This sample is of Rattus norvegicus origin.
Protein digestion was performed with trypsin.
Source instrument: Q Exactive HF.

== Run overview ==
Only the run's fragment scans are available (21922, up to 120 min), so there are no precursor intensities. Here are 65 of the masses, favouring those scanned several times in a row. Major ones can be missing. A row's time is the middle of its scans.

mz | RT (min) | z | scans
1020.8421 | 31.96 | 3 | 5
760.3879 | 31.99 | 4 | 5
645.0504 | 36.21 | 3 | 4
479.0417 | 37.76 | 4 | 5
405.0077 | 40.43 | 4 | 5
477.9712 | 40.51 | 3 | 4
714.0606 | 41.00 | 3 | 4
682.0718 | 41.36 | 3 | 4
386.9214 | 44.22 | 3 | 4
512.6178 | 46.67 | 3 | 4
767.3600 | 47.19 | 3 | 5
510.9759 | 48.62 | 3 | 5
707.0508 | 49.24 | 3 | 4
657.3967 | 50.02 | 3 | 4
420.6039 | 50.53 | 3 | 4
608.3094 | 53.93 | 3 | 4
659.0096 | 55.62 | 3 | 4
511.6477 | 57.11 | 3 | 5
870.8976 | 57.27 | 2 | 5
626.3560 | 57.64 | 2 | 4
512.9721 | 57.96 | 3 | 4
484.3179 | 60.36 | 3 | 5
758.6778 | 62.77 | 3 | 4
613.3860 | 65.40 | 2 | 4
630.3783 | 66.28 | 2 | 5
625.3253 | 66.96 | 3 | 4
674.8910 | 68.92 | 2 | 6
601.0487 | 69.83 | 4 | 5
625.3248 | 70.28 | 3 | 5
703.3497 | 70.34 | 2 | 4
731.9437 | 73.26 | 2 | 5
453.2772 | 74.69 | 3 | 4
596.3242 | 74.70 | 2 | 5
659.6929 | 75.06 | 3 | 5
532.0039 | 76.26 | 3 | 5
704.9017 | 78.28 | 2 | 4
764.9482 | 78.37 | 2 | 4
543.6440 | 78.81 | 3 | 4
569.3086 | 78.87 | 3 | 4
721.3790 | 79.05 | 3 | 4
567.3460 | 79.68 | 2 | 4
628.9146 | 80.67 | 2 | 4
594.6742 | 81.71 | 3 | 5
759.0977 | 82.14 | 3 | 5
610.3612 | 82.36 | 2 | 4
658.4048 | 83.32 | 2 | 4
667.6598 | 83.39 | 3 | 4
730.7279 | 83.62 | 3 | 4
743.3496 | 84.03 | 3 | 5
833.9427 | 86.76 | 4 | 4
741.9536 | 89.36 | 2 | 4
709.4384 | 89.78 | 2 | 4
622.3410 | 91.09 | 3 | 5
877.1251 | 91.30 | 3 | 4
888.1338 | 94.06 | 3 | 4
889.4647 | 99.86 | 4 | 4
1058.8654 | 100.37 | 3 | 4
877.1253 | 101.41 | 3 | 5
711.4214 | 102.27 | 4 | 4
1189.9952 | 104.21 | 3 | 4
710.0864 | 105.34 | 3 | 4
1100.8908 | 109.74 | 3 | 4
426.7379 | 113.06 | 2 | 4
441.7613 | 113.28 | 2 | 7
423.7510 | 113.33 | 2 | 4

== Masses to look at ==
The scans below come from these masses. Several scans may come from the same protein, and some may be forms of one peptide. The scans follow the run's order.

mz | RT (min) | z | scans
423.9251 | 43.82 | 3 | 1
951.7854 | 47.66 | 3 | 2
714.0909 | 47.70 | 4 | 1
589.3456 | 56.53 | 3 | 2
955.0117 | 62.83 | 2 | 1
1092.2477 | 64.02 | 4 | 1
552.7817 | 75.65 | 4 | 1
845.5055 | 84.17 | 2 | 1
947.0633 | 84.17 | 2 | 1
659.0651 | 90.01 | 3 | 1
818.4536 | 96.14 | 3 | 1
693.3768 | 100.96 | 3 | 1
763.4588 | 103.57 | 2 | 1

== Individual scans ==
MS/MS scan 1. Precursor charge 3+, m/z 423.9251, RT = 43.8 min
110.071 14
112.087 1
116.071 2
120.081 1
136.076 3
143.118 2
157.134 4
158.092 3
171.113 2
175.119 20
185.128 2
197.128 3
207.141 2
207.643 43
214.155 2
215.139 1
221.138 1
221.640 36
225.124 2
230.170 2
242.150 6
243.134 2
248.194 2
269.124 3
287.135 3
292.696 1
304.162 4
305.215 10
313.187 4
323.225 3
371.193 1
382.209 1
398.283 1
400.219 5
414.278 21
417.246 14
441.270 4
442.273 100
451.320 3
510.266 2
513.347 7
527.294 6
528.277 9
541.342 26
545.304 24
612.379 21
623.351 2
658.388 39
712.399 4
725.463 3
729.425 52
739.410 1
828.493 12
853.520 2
Likeliest peptide: (tmtpro)-HVALQLER - very high, 99%
Source protein: Splicing regulator ARVCF (Arvcf, B4F7F3)
Assigned peaks:
m/z 110.071: H immonium
m/z 112.087: R-NH3 immonium
m/z 143.118: internal-VA-CO
m/z 157.134: internal-AL-CO
m/z 158.092: y1-NH3
m/z 171.113: internal-VA
m/z 175.119: y1
m/z 185.128: internal-AL
m/z 214.155: internal-LQ-CO
m/z 215.139: internal-LE-CO
m/z 221.640: b1++
m/z 225.124: internal-LE-H2O
m/z 242.150: internal-LQ
m/z 243.134: internal-LE
m/z 287.135: y2-NH3
m/z 304.162: y2
m/z 305.215: intact tag
m/z 313.187: internal-ALQ
m/z 371.193: internal-QLE
m/z 400.219: y3-NH3
m/z 414.278: a1
m/z 417.246: y3
m/z 442.273: b1
m/z 513.347: a2
m/z 527.294: y4-H2O
m/z 528.277: y4-NH3
m/z 541.342: b2
m/z 545.304: y4
m/z 612.379: b3
m/z 658.388: y5
m/z 712.399: y6-NH3
m/z 725.463: b4
m/z 729.425: y6
m/z 828.493: y7
m/z 853.520: b5

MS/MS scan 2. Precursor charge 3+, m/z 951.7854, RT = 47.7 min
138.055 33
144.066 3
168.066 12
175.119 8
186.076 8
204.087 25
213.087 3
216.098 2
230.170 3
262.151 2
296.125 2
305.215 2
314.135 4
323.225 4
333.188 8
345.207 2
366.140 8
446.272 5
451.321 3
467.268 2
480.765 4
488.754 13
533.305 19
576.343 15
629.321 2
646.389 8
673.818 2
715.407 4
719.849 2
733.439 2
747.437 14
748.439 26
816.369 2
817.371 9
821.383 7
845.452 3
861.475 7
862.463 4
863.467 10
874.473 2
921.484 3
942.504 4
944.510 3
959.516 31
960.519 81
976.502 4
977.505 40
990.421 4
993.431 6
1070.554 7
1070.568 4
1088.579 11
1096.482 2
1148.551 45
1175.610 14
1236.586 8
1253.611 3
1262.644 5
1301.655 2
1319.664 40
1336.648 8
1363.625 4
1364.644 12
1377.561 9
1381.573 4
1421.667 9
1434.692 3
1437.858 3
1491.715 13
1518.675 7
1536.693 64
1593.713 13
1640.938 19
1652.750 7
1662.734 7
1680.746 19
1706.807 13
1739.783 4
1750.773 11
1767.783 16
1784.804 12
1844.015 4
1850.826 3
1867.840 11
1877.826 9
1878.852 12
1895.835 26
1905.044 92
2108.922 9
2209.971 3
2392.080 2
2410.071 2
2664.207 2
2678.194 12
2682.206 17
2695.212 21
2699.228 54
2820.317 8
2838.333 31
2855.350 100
Likeliest peptide: (tmtpro)-RDGVEDGDSQGDGSSQPDTISIASR - very high, 99%
Source protein: Kalirin (Kalrn, P97924)
Assigned peaks:
m/z 175.119: y1
m/z 262.151: y2
m/z 305.215: intact tag
m/z 333.188: y3
m/z 446.272: y4
m/z 488.754: b6++
m/z 533.305: y5
m/z 576.343: b2
m/z 646.389: y6
m/z 673.818: b10-NH3++
m/z 715.407: b4-NH3
m/z 747.437: y7
m/z 861.475: b5
m/z 862.463: y8
m/z 959.516: y9
m/z 976.502: b6
m/z 1070.554: y10-NH3
m/z 1148.551: b8
m/z 1518.675: b12-NH3

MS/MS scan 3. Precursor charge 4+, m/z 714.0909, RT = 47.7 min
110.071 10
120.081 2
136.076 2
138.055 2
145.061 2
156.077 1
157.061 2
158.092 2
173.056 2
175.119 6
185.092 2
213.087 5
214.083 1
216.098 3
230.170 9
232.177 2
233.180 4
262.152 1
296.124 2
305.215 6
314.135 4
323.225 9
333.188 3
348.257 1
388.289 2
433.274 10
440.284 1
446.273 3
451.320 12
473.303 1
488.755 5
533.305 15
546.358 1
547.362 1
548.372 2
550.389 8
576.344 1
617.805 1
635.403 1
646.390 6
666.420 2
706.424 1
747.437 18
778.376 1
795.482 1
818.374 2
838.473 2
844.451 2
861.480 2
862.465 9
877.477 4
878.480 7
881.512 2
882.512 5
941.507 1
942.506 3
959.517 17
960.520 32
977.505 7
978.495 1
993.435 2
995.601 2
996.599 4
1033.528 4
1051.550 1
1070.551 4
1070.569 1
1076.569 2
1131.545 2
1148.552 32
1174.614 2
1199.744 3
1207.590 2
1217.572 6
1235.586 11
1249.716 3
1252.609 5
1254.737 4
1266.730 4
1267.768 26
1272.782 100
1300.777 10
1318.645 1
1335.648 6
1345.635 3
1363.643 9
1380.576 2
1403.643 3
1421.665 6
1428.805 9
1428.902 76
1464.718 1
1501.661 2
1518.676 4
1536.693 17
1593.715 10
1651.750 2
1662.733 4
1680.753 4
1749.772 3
The same neutral mass as scan 2, at another charge and at about the same time. Recurring here: scan 2's y2, y3, y4, y5, y6, y7, y8 and y9.
Likeliest peptide: (tmtpro)-RDGVEDGDSQGDGSSQPDTISIASR - very high, 99%
Source protein: Kalirin (Kalrn, P97924)
Assigned peaks:
m/z 158.092: y1-NH3
m/z 175.119: y1
m/z 262.152: y2
m/z 296.124: internal-PDT-H2O
m/z 305.215: intact tag
m/z 314.135: internal-PDT
m/z 333.188: y3
m/z 446.273: y4
m/z 488.755: b6++
m/z 533.305: y5
m/z 576.344: b2
m/z 646.390: y6
m/z 747.437: y7
m/z 844.451: b5-NH3
m/z 861.480: b5
m/z 862.465: y8
m/z 941.507: y9-H2O
m/z 959.517: y9
m/z 1033.528: b7
m/z 1070.551: y10-NH3
m/z 1148.552: b8
m/z 1174.614: y11
m/z 1207.590: a9
m/z 1217.572: b9-H2O
m/z 1235.586: b9
m/z 1335.648: a10
m/z 1345.635: b10-H2O
m/z 1363.643: b10
m/z 1403.643: b11-NH3
m/z 1518.676: b12-NH3
m/z 1662.733: b14-NH3

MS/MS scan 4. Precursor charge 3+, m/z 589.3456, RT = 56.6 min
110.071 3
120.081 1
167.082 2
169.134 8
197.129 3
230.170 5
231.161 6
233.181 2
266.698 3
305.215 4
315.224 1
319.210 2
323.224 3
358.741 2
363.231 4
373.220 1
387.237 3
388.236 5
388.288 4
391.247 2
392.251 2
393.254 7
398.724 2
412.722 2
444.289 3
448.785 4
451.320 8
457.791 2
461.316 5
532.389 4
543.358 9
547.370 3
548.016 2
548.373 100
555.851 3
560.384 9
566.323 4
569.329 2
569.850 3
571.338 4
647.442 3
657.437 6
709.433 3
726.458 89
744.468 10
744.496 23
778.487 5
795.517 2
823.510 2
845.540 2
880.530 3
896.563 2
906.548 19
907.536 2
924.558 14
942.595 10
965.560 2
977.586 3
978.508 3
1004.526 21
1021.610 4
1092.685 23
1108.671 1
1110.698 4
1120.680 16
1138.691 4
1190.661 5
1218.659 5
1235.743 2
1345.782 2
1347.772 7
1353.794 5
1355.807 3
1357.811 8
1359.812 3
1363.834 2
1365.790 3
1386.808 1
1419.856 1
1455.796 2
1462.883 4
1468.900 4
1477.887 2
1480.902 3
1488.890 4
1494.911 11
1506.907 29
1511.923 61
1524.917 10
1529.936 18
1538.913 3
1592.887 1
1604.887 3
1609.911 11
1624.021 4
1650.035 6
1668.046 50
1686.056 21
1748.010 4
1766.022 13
Likeliest peptide: (tmtpro)-RVPS(ph)PTPVPK(tmtpro) - very high, 99%
Source protein: Serine/arginine repetitive matrix 2 (Srrm2, A0A8I6A2Y2)
Assigned peaks:
m/z 169.134: internal-VP-CO
m/z 197.129: internal-VP
m/z 231.161: b1++
m/z 305.215: intact tag
m/z 412.722: b4++
m/z 451.320: y1
m/z 461.316: b1
m/z 532.389: a2
m/z 543.358: b2-NH3
m/z 548.373: y2
m/z 560.384: b2
m/z 647.442: y3
m/z 657.437: b3
m/z 726.458: b4-H3PO4
m/z 744.496: y4
m/z 823.510: b5-H3PO4
m/z 845.540: y5
m/z 924.558: b6-H3PO4
m/z 942.595: y6
m/z 1004.526: b6-H2O
m/z 1021.610: b7-H3PO4
m/z 1108.671: y8-H3PO4
m/z 1120.680: b8-H3PO4
m/z 1190.661: a8
m/z 1218.659: b8
m/z 1766.022: prec

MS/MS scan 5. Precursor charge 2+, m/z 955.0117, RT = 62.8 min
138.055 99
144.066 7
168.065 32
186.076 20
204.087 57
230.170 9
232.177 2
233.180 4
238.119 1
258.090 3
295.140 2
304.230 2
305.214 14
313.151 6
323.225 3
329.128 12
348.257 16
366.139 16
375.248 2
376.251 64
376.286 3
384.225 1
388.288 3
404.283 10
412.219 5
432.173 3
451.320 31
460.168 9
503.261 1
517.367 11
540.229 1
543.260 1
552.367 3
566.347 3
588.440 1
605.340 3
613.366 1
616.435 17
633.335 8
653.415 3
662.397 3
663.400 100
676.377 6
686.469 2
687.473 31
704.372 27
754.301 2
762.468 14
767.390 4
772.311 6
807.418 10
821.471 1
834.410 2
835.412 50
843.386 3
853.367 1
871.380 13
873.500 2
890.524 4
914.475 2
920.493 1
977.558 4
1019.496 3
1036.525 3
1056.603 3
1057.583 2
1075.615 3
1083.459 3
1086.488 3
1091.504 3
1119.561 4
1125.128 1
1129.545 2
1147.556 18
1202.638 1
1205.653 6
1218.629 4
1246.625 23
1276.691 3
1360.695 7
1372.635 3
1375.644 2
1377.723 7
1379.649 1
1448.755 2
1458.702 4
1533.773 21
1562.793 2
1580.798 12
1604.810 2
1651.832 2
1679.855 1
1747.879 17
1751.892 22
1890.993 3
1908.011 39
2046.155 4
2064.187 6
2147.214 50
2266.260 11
Likeliest peptide: (tmtpro)-APC(cam)AMPSQVPDK(tmtpro) - very high, 99%
Source protein: RCG46046 (Astn1, A6ID38)
Assigned peaks:
m/z 295.140: internal-PSQ-H2O
m/z 305.214: intact tag
m/z 313.151: internal-PSQ
m/z 329.128: internal-PC(cam)A
m/z 348.257: a1
m/z 376.251: b1
m/z 412.219: internal-PSQV
m/z 451.320: y1
m/z 460.168: internal-PC(cam)AM
m/z 566.347: y2
m/z 605.340: a3
m/z 633.335: b3
m/z 663.400: y3
m/z 676.377: a4
m/z 704.372: b4
m/z 762.468: y4
m/z 767.390: y11++
m/z 807.418: a5
m/z 835.412: b5
m/z 873.500: y5-NH3
m/z 890.524: y5
m/z 977.558: y6
m/z 1019.496: b7
m/z 1056.603: y7-H2O
m/z 1057.583: y7-NH3
m/z 1119.561: a8
m/z 1129.545: b8-H2O
m/z 1147.556: b8
m/z 1205.653: y8
m/z 1218.629: a9
m/z 1246.625: b9
m/z 1276.691: y9
m/z 1458.702: b11
m/z 1533.773: y11

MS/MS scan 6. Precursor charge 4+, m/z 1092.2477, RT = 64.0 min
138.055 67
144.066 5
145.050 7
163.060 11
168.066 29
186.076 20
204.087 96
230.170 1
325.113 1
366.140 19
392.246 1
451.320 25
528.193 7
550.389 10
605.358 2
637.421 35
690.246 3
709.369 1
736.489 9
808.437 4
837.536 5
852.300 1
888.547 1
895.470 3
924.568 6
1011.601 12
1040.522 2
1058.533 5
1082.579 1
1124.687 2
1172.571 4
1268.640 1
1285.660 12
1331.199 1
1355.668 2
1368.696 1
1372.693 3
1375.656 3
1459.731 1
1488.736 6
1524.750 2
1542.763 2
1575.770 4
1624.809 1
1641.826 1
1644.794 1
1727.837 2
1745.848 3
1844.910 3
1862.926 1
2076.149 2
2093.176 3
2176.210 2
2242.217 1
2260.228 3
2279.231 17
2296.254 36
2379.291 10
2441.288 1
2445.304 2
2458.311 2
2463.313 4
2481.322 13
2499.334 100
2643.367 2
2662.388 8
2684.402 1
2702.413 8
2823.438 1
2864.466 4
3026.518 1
Likeliest peptide: no reliable match

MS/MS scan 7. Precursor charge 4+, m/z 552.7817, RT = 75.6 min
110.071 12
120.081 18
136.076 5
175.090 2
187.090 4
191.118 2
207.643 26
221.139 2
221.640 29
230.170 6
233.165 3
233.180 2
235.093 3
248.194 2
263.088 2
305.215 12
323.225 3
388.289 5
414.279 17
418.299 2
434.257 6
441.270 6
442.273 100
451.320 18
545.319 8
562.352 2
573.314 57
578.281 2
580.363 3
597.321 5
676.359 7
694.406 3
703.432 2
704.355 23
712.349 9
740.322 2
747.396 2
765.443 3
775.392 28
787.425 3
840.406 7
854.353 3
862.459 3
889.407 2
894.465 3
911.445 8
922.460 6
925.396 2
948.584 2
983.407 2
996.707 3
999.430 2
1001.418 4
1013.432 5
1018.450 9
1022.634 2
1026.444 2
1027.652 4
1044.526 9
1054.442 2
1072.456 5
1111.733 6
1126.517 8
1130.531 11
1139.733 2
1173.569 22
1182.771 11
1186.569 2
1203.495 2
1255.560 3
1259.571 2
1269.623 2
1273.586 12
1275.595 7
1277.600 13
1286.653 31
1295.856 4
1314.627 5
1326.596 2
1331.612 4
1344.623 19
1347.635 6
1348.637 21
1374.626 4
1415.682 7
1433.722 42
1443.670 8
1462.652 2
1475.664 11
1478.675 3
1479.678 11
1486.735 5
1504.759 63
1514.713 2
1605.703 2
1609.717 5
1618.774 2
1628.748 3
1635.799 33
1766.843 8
Likeliest peptide: (tmtpro)-HMMAFIEQEANEK(tmtpro), carrying a sodium ion in place of a proton (+21.982 Da) at an undetermined site - high, 90%
Source protein: V-type proton ATPase subunit E 1 (Atp6v1e1, Q6PCU2)
Assigned peaks:
m/z 110.071: H immonium
m/z 120.081: F immonium
m/z 221.640: b1++
m/z 235.093: internal-MM-CO
m/z 263.088: internal-MM
m/z 305.215: intact tag
m/z 414.279: a1
m/z 442.273: b1
m/z 451.320: y1
m/z 545.319: a2
m/z 562.352: y2-H2O
m/z 573.314: b2
m/z 578.281: y7-H2O++
m/z 580.363: y2
m/z 676.359: a3
m/z 694.406: y3
m/z 704.355: b3
m/z 747.396: a4
m/z 765.443: y4
m/z 775.392: b4
m/z 894.465: a5
m/z 922.460: b5
m/z 1044.526: y6
m/z 1173.569: y7
m/z 1269.623: y8-NH3
m/z 1286.653: y8
m/z 1415.682: a9
m/z 1433.722: y9
m/z 1443.670: b9
m/z 1486.735: y10-H2O
m/z 1504.759: y10
m/z 1514.713: b10
m/z 1618.774: y11-NH3
m/z 1628.748: b11
m/z 1635.799: y11
m/z 1766.843: y12

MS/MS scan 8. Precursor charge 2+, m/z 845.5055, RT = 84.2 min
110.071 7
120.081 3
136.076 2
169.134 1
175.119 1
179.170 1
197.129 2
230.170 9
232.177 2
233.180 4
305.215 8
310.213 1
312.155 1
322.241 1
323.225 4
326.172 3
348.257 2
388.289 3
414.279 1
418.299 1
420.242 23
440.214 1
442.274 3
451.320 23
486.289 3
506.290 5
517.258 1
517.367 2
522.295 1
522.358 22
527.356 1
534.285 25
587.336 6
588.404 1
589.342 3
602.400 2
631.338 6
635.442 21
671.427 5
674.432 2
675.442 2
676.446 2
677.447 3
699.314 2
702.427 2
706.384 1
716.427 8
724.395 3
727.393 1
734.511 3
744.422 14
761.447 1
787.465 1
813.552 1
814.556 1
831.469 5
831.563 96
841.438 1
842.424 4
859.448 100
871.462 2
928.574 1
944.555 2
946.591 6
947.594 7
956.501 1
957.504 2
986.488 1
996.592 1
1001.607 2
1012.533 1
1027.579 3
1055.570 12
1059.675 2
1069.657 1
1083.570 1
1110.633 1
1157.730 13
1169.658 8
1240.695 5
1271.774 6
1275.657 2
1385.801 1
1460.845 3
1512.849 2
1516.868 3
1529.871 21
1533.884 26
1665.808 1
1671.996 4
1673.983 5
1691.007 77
Likeliest peptide: (tmtpro)-DNPLDPVLAK(tmtpro) - very high, 99%
Source protein: Leucine-rich repeat-containing protein 59 (Lrrc59, Q5RJR8)
Assigned peaks:
m/z 169.134: internal-PV-CO
m/z 197.129: internal-PV
m/z 305.215: intact tag
m/z 310.213: internal-PVL
m/z 312.155: internal-DPV
m/z 326.172: internal-PLD
m/z 420.242: b1
m/z 440.214: internal-NPLD
m/z 451.320: y1
m/z 506.290: a2
m/z 517.258: b2-NH3
m/z 522.295: internal-PLDPV
m/z 522.358: y2
m/z 534.285: b2
m/z 631.338: b3
m/z 635.442: y3
m/z 716.427: a4
m/z 727.393: b4-NH3
m/z 734.511: y4
m/z 744.422: b4
m/z 831.563: y5
m/z 841.438: b5-H2O
m/z 842.424: b5-NH3
m/z 859.448: b5
m/z 928.574: y6-H2O
m/z 946.591: y6
m/z 956.501: b6
m/z 1027.579: a7
m/z 1055.570: b7
m/z 1059.675: y7

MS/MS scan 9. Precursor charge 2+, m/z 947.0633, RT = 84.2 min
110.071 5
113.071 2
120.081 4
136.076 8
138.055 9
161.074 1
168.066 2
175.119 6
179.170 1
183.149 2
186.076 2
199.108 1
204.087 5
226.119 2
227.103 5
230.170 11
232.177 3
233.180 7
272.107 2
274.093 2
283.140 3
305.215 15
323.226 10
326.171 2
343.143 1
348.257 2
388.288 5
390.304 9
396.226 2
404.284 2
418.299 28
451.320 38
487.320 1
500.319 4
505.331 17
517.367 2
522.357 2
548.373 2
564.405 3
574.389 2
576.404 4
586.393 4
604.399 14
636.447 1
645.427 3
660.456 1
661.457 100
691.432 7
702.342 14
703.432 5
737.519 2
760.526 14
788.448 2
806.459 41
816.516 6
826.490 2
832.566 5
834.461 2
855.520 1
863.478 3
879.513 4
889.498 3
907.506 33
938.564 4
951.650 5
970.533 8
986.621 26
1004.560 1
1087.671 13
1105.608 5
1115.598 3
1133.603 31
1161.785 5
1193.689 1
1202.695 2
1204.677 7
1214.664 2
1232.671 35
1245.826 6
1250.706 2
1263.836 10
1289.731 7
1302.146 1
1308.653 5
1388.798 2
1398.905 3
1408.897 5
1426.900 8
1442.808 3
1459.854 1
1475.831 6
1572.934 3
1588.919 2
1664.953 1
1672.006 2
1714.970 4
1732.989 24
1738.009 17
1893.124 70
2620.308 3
Likeliest peptide: (tmtpro)-ISVSDTPEVPIK(tmtpro) - very high, 99%
Source protein: Dual specificity protein phosphatase 15 (Dusp15, B4F7B7)
Assigned peaks:
m/z 199.108: internal-TP
m/z 227.103: internal-PE
m/z 305.215: intact tag
m/z 326.171: internal-PEV
m/z 390.304: a1
m/z 418.299: b1
m/z 451.320: y1
m/z 487.320: b2-H2O
m/z 505.331: b2
m/z 564.405: y2
m/z 576.404: a3
m/z 586.393: b3-H2O
m/z 604.399: b3
m/z 661.457: y3
m/z 691.432: b4
m/z 760.526: y4
m/z 788.448: b5-H2O
m/z 806.459: b5
m/z 879.513: a6
m/z 889.498: b6-H2O
m/z 907.506: b6
m/z 986.621: y6
m/z 1004.560: b7
m/z 1087.671: y7
m/z 1105.608: a8
m/z 1115.598: b8-H2O
m/z 1133.603: b8
m/z 1202.695: y8
m/z 1204.677: a9
m/z 1214.664: b9-H2O
m/z 1232.671: b9
m/z 1289.731: y9
m/z 1388.798: y10
m/z 1442.808: b11
m/z 1475.831: y11
m/z 1893.124: prec

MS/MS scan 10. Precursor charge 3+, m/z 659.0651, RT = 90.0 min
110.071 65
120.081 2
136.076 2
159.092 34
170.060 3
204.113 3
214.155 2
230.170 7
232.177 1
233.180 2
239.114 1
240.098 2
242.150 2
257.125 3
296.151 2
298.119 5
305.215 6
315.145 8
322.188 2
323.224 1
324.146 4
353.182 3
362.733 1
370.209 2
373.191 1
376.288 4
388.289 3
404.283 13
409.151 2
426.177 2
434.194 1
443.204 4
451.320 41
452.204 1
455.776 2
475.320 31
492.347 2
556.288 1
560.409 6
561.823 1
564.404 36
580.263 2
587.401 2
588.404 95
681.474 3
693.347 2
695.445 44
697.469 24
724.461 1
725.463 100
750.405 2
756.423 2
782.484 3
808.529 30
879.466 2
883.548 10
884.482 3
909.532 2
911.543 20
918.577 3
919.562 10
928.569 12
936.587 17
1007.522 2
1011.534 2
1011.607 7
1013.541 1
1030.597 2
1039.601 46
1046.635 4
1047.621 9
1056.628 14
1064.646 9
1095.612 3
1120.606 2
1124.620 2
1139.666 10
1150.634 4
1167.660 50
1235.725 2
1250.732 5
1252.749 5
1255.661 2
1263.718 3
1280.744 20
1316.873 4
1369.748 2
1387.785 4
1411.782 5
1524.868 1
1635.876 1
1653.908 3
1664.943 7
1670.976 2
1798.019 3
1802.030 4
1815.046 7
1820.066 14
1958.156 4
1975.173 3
Likeliest peptide: (tmtpro)-VALHWQQLMLK(tmtpro) - very high, 99%
Source protein: Kalirin (Kalrn, P97924)
Assigned peaks:
m/z 110.071: H immonium
m/z 159.092: W immonium
m/z 214.155: internal-QL-CO
m/z 242.150: internal-QL
m/z 257.125: internal-QQ
m/z 296.151: internal-HW-CO
m/z 305.215: intact tag
m/z 315.145: internal-WQ
m/z 322.188: internal-ALH
m/z 324.146: internal-HW
m/z 370.209: internal-QQL
m/z 373.191: internal-QLM
m/z 376.288: a1
m/z 404.283: b1
m/z 443.204: internal-WQQ
m/z 451.320: y1
m/z 452.204: internal-HWQ
m/z 475.320: b2
m/z 556.288: internal-WQQL
m/z 560.409: a3
m/z 564.404: y2
m/z 580.263: internal-HWQQ
m/z 588.404: b3
m/z 695.445: y3
m/z 697.469: a4
m/z 725.463: b4
m/z 808.529: y4
m/z 883.548: a5
m/z 911.543: b5
m/z 919.562: y5-NH3
m/z 936.587: y5
m/z 1011.607: a6
m/z 1039.601: b6
m/z 1047.621: y6-NH3
m/z 1064.646: y6
m/z 1139.666: a7
m/z 1150.634: b7-NH3
m/z 1167.660: b7
m/z 1250.732: y7
m/z 1252.749: a8
m/z 1263.718: b8-NH3
m/z 1280.744: b8
m/z 1387.785: y8
m/z 1411.782: b9
m/z 1524.868: b10
m/z 1975.173: prec

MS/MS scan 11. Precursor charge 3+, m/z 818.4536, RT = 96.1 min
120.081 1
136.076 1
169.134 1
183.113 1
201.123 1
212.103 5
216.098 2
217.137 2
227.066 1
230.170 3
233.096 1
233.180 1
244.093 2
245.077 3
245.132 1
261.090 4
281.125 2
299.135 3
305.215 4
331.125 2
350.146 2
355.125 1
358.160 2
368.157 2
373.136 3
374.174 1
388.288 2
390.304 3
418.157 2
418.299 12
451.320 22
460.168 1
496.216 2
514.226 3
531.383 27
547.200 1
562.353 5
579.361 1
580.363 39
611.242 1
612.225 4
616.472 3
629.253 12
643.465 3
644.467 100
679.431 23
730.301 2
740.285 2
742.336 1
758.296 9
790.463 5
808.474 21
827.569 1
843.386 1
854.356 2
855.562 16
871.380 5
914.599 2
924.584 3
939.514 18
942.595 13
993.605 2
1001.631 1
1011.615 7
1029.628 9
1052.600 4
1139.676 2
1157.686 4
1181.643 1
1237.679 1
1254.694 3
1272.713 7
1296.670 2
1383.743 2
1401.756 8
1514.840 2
Likeliest peptide: (tmtpro)-ILLPNSSQDELMEVEK(tmtpro) - very high, 99%
Source protein: Serine/arginine repetitive matrix 2 (Srrm2, A0A8I6A2Y2)
Assigned peaks:
m/z 212.103: internal-PN
m/z 216.098: internal-SQ
m/z 217.137: internal-LM-CO
m/z 227.066: internal-DE-H2O
m/z 233.096: internal-ME-CO
m/z 244.093: internal-QD
m/z 245.077: internal-DE
m/z 245.132: internal-LM
m/z 261.090: internal-ME
m/z 281.125: internal-PNS-H2O
m/z 299.135: internal-PNS
m/z 305.215: intact tag
m/z 331.125: internal-SQD
m/z 355.125: internal-QDE-H2O
m/z 358.160: internal-DEL
m/z 373.136: internal-QDE
m/z 374.174: internal-ELM
m/z 390.304: a1
m/z 418.157: internal-SSQD
m/z 418.299: b1
m/z 451.320: y1
m/z 460.168: internal-SQDE
m/z 514.226: internal-PNSSQ
m/z 531.383: b2
m/z 562.353: y2-H2O
m/z 580.363: y2
m/z 616.472: a3
m/z 629.253: internal-PNSSQD
m/z 644.467: b3
m/z 679.431: y3
m/z 790.463: y4-H2O
m/z 808.474: y4
m/z 827.569: a5
m/z 855.562: b5
m/z 914.599: a6
m/z 924.584: b6-H2O
m/z 939.514: y5
m/z 942.595: b6
m/z 1001.631: a7
m/z 1011.615: b7-H2O
m/z 1029.628: b7
m/z 1052.600: y6
m/z 1139.676: b8-H2O
m/z 1157.686: b8
m/z 1181.643: y7
m/z 1254.694: b9-H2O
m/z 1272.713: b9
m/z 1296.670: y8
m/z 1383.743: b10-H2O
m/z 1401.756: b10
m/z 1514.840: b11

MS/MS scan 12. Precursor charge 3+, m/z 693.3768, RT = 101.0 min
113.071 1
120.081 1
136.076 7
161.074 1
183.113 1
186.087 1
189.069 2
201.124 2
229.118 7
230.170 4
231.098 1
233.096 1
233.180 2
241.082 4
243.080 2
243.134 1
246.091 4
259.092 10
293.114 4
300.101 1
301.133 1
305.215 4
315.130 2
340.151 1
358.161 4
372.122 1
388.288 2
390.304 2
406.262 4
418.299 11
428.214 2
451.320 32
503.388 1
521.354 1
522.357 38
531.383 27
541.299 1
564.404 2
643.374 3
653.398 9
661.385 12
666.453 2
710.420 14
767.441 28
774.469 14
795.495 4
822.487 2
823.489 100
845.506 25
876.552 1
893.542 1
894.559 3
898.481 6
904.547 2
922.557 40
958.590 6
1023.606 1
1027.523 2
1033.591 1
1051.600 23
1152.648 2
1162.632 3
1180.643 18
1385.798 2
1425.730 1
Likeliest peptide: (tmtpro)-LIYEVEEMGGMAK(tmtpro) - very high, 99%
Source protein: Methylmalonyl-CoA mutase, mitochondrial (Mmut, D3ZKG1)
Assigned peaks:
m/z 136.076: Y immonium
m/z 161.074: internal-MG-CO
m/z 189.069: internal-MG
m/z 201.124: internal-EV-CO
m/z 229.118: internal-EV
m/z 231.098: internal-EE-CO
m/z 241.082: internal-EE-H2O
m/z 246.091: internal-MGG
m/z 259.092: internal-EE
m/z 293.114: internal-YE
m/z 305.215: intact tag
m/z 340.151: internal-EVE-H2O
m/z 358.161: internal-EVE
m/z 390.304: a1
m/z 418.299: b1
m/z 451.320: y1
m/z 503.388: a2
m/z 522.357: y2
m/z 531.383: b2
m/z 653.398: y3
m/z 666.453: a3
m/z 710.420: y4
m/z 767.441: y5
m/z 795.495: a4
m/z 823.489: b4
m/z 894.559: a5
m/z 898.481: y6
m/z 904.547: b5-H2O
m/z 922.557: b5
m/z 1023.606: a6
m/z 1027.523: y7
m/z 1033.591: b6-H2O
m/z 1051.600: b6
m/z 1152.648: a7
m/z 1162.632: b7-H2O
m/z 1180.643: b7
m/z 1425.730: b10

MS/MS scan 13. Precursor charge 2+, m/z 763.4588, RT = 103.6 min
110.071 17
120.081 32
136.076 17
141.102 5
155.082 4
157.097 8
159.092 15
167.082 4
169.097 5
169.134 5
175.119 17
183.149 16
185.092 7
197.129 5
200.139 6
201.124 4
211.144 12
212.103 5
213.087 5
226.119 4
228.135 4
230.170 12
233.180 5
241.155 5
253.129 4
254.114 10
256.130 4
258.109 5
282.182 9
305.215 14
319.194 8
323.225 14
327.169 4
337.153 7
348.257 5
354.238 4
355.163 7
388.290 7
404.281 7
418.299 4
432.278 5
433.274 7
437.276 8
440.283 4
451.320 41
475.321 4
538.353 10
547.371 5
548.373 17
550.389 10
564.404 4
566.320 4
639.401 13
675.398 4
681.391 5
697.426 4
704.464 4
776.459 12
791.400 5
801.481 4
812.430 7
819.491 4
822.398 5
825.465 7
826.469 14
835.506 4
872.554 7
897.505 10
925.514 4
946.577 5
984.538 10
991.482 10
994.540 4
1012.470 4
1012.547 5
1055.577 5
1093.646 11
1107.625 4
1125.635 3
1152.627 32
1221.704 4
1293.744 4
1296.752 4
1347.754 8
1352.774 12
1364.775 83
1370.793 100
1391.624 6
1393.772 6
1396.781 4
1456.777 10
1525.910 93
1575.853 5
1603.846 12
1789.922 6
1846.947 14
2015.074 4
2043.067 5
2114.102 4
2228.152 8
Likeliest peptide: (tmtpro)-QFTMISLIIR - high, 90%
Source protein: RCG46046 (Astn1, A6ID38)
Assigned peaks:
m/z 120.081: F immonium
m/z 175.119: y1
m/z 305.215: intact tag
m/z 433.274: b1
m/z 681.391: b3
m/z 812.430: b4
m/z 925.514: b5
m/z 946.577: y8
m/z 994.540: b6-H2O
m/z 1012.547: b6
m/z 1093.646: y9
m/z 1107.625: b7-H2O
m/z 1125.635: b7
m/z 1525.910: prec

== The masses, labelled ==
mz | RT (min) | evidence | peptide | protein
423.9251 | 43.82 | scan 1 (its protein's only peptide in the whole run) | (tmtpro)-HVALQLER | Arvcf (rests on one peptide)
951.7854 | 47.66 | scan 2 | (tmtpro)-RDGVEDGDSQGDGSSQPDTISIASR | Kalrn
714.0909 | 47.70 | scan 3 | (tmtpro)-RDGVEDGDSQGDGSSQPDTISIASR | Kalrn
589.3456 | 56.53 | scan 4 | (tmtpro)-RVPS(ph)PTPVPK(tmtpro) | Srrm2
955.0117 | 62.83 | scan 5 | (tmtpro)-APC(cam)AMPSQVPDK(tmtpro) | Astn1
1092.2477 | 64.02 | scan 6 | unknown | -
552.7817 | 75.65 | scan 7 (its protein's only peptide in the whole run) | (tmtpro)-HMMAFIEQEANEK(tmtpro) with a sodium ion in place of a proton (+21.982 Da) (unlocalised) | Atp6v1e1 (rests on one peptide)
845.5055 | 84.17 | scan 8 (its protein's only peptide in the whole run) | (tmtpro)-DNPLDPVLAK(tmtpro) | Lrrc59 (rests on one peptide)
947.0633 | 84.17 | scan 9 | (tmtpro)-ISVSDTPEVPIK(tmtpro) | Dusp15
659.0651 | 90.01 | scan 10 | (tmtpro)-VALHWQQLMLK(tmtpro) | Kalrn
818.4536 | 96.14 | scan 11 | (tmtpro)-ILLPNSSQDELMEVEK(tmtpro) | Srrm2
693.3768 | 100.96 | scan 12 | (tmtpro)-LIYEVEEMGGMAK(tmtpro) | Mmut
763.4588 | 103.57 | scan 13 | (tmtpro)-QFTMISLIIR | Astn1

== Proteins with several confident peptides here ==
- Scans 2, 3 and 10: 2 peptides of Kalirin (Kalrn, P97924). These scans cover residues 957-967 and 1582-1606 of its 2959 residues.
- Scans 4 and 11: 2 peptides of Serine/arginine repetitive matrix 2 (Srrm2, A0A8I6A2Y2). These scans cover residues 1190-1205 and 2535-2544 of its 2707 residues.
- Scans 5 and 13: 2 peptides of RCG46046 (Astn1, A6ID38). These scans cover residues 1099-1120 of its 1302 residues.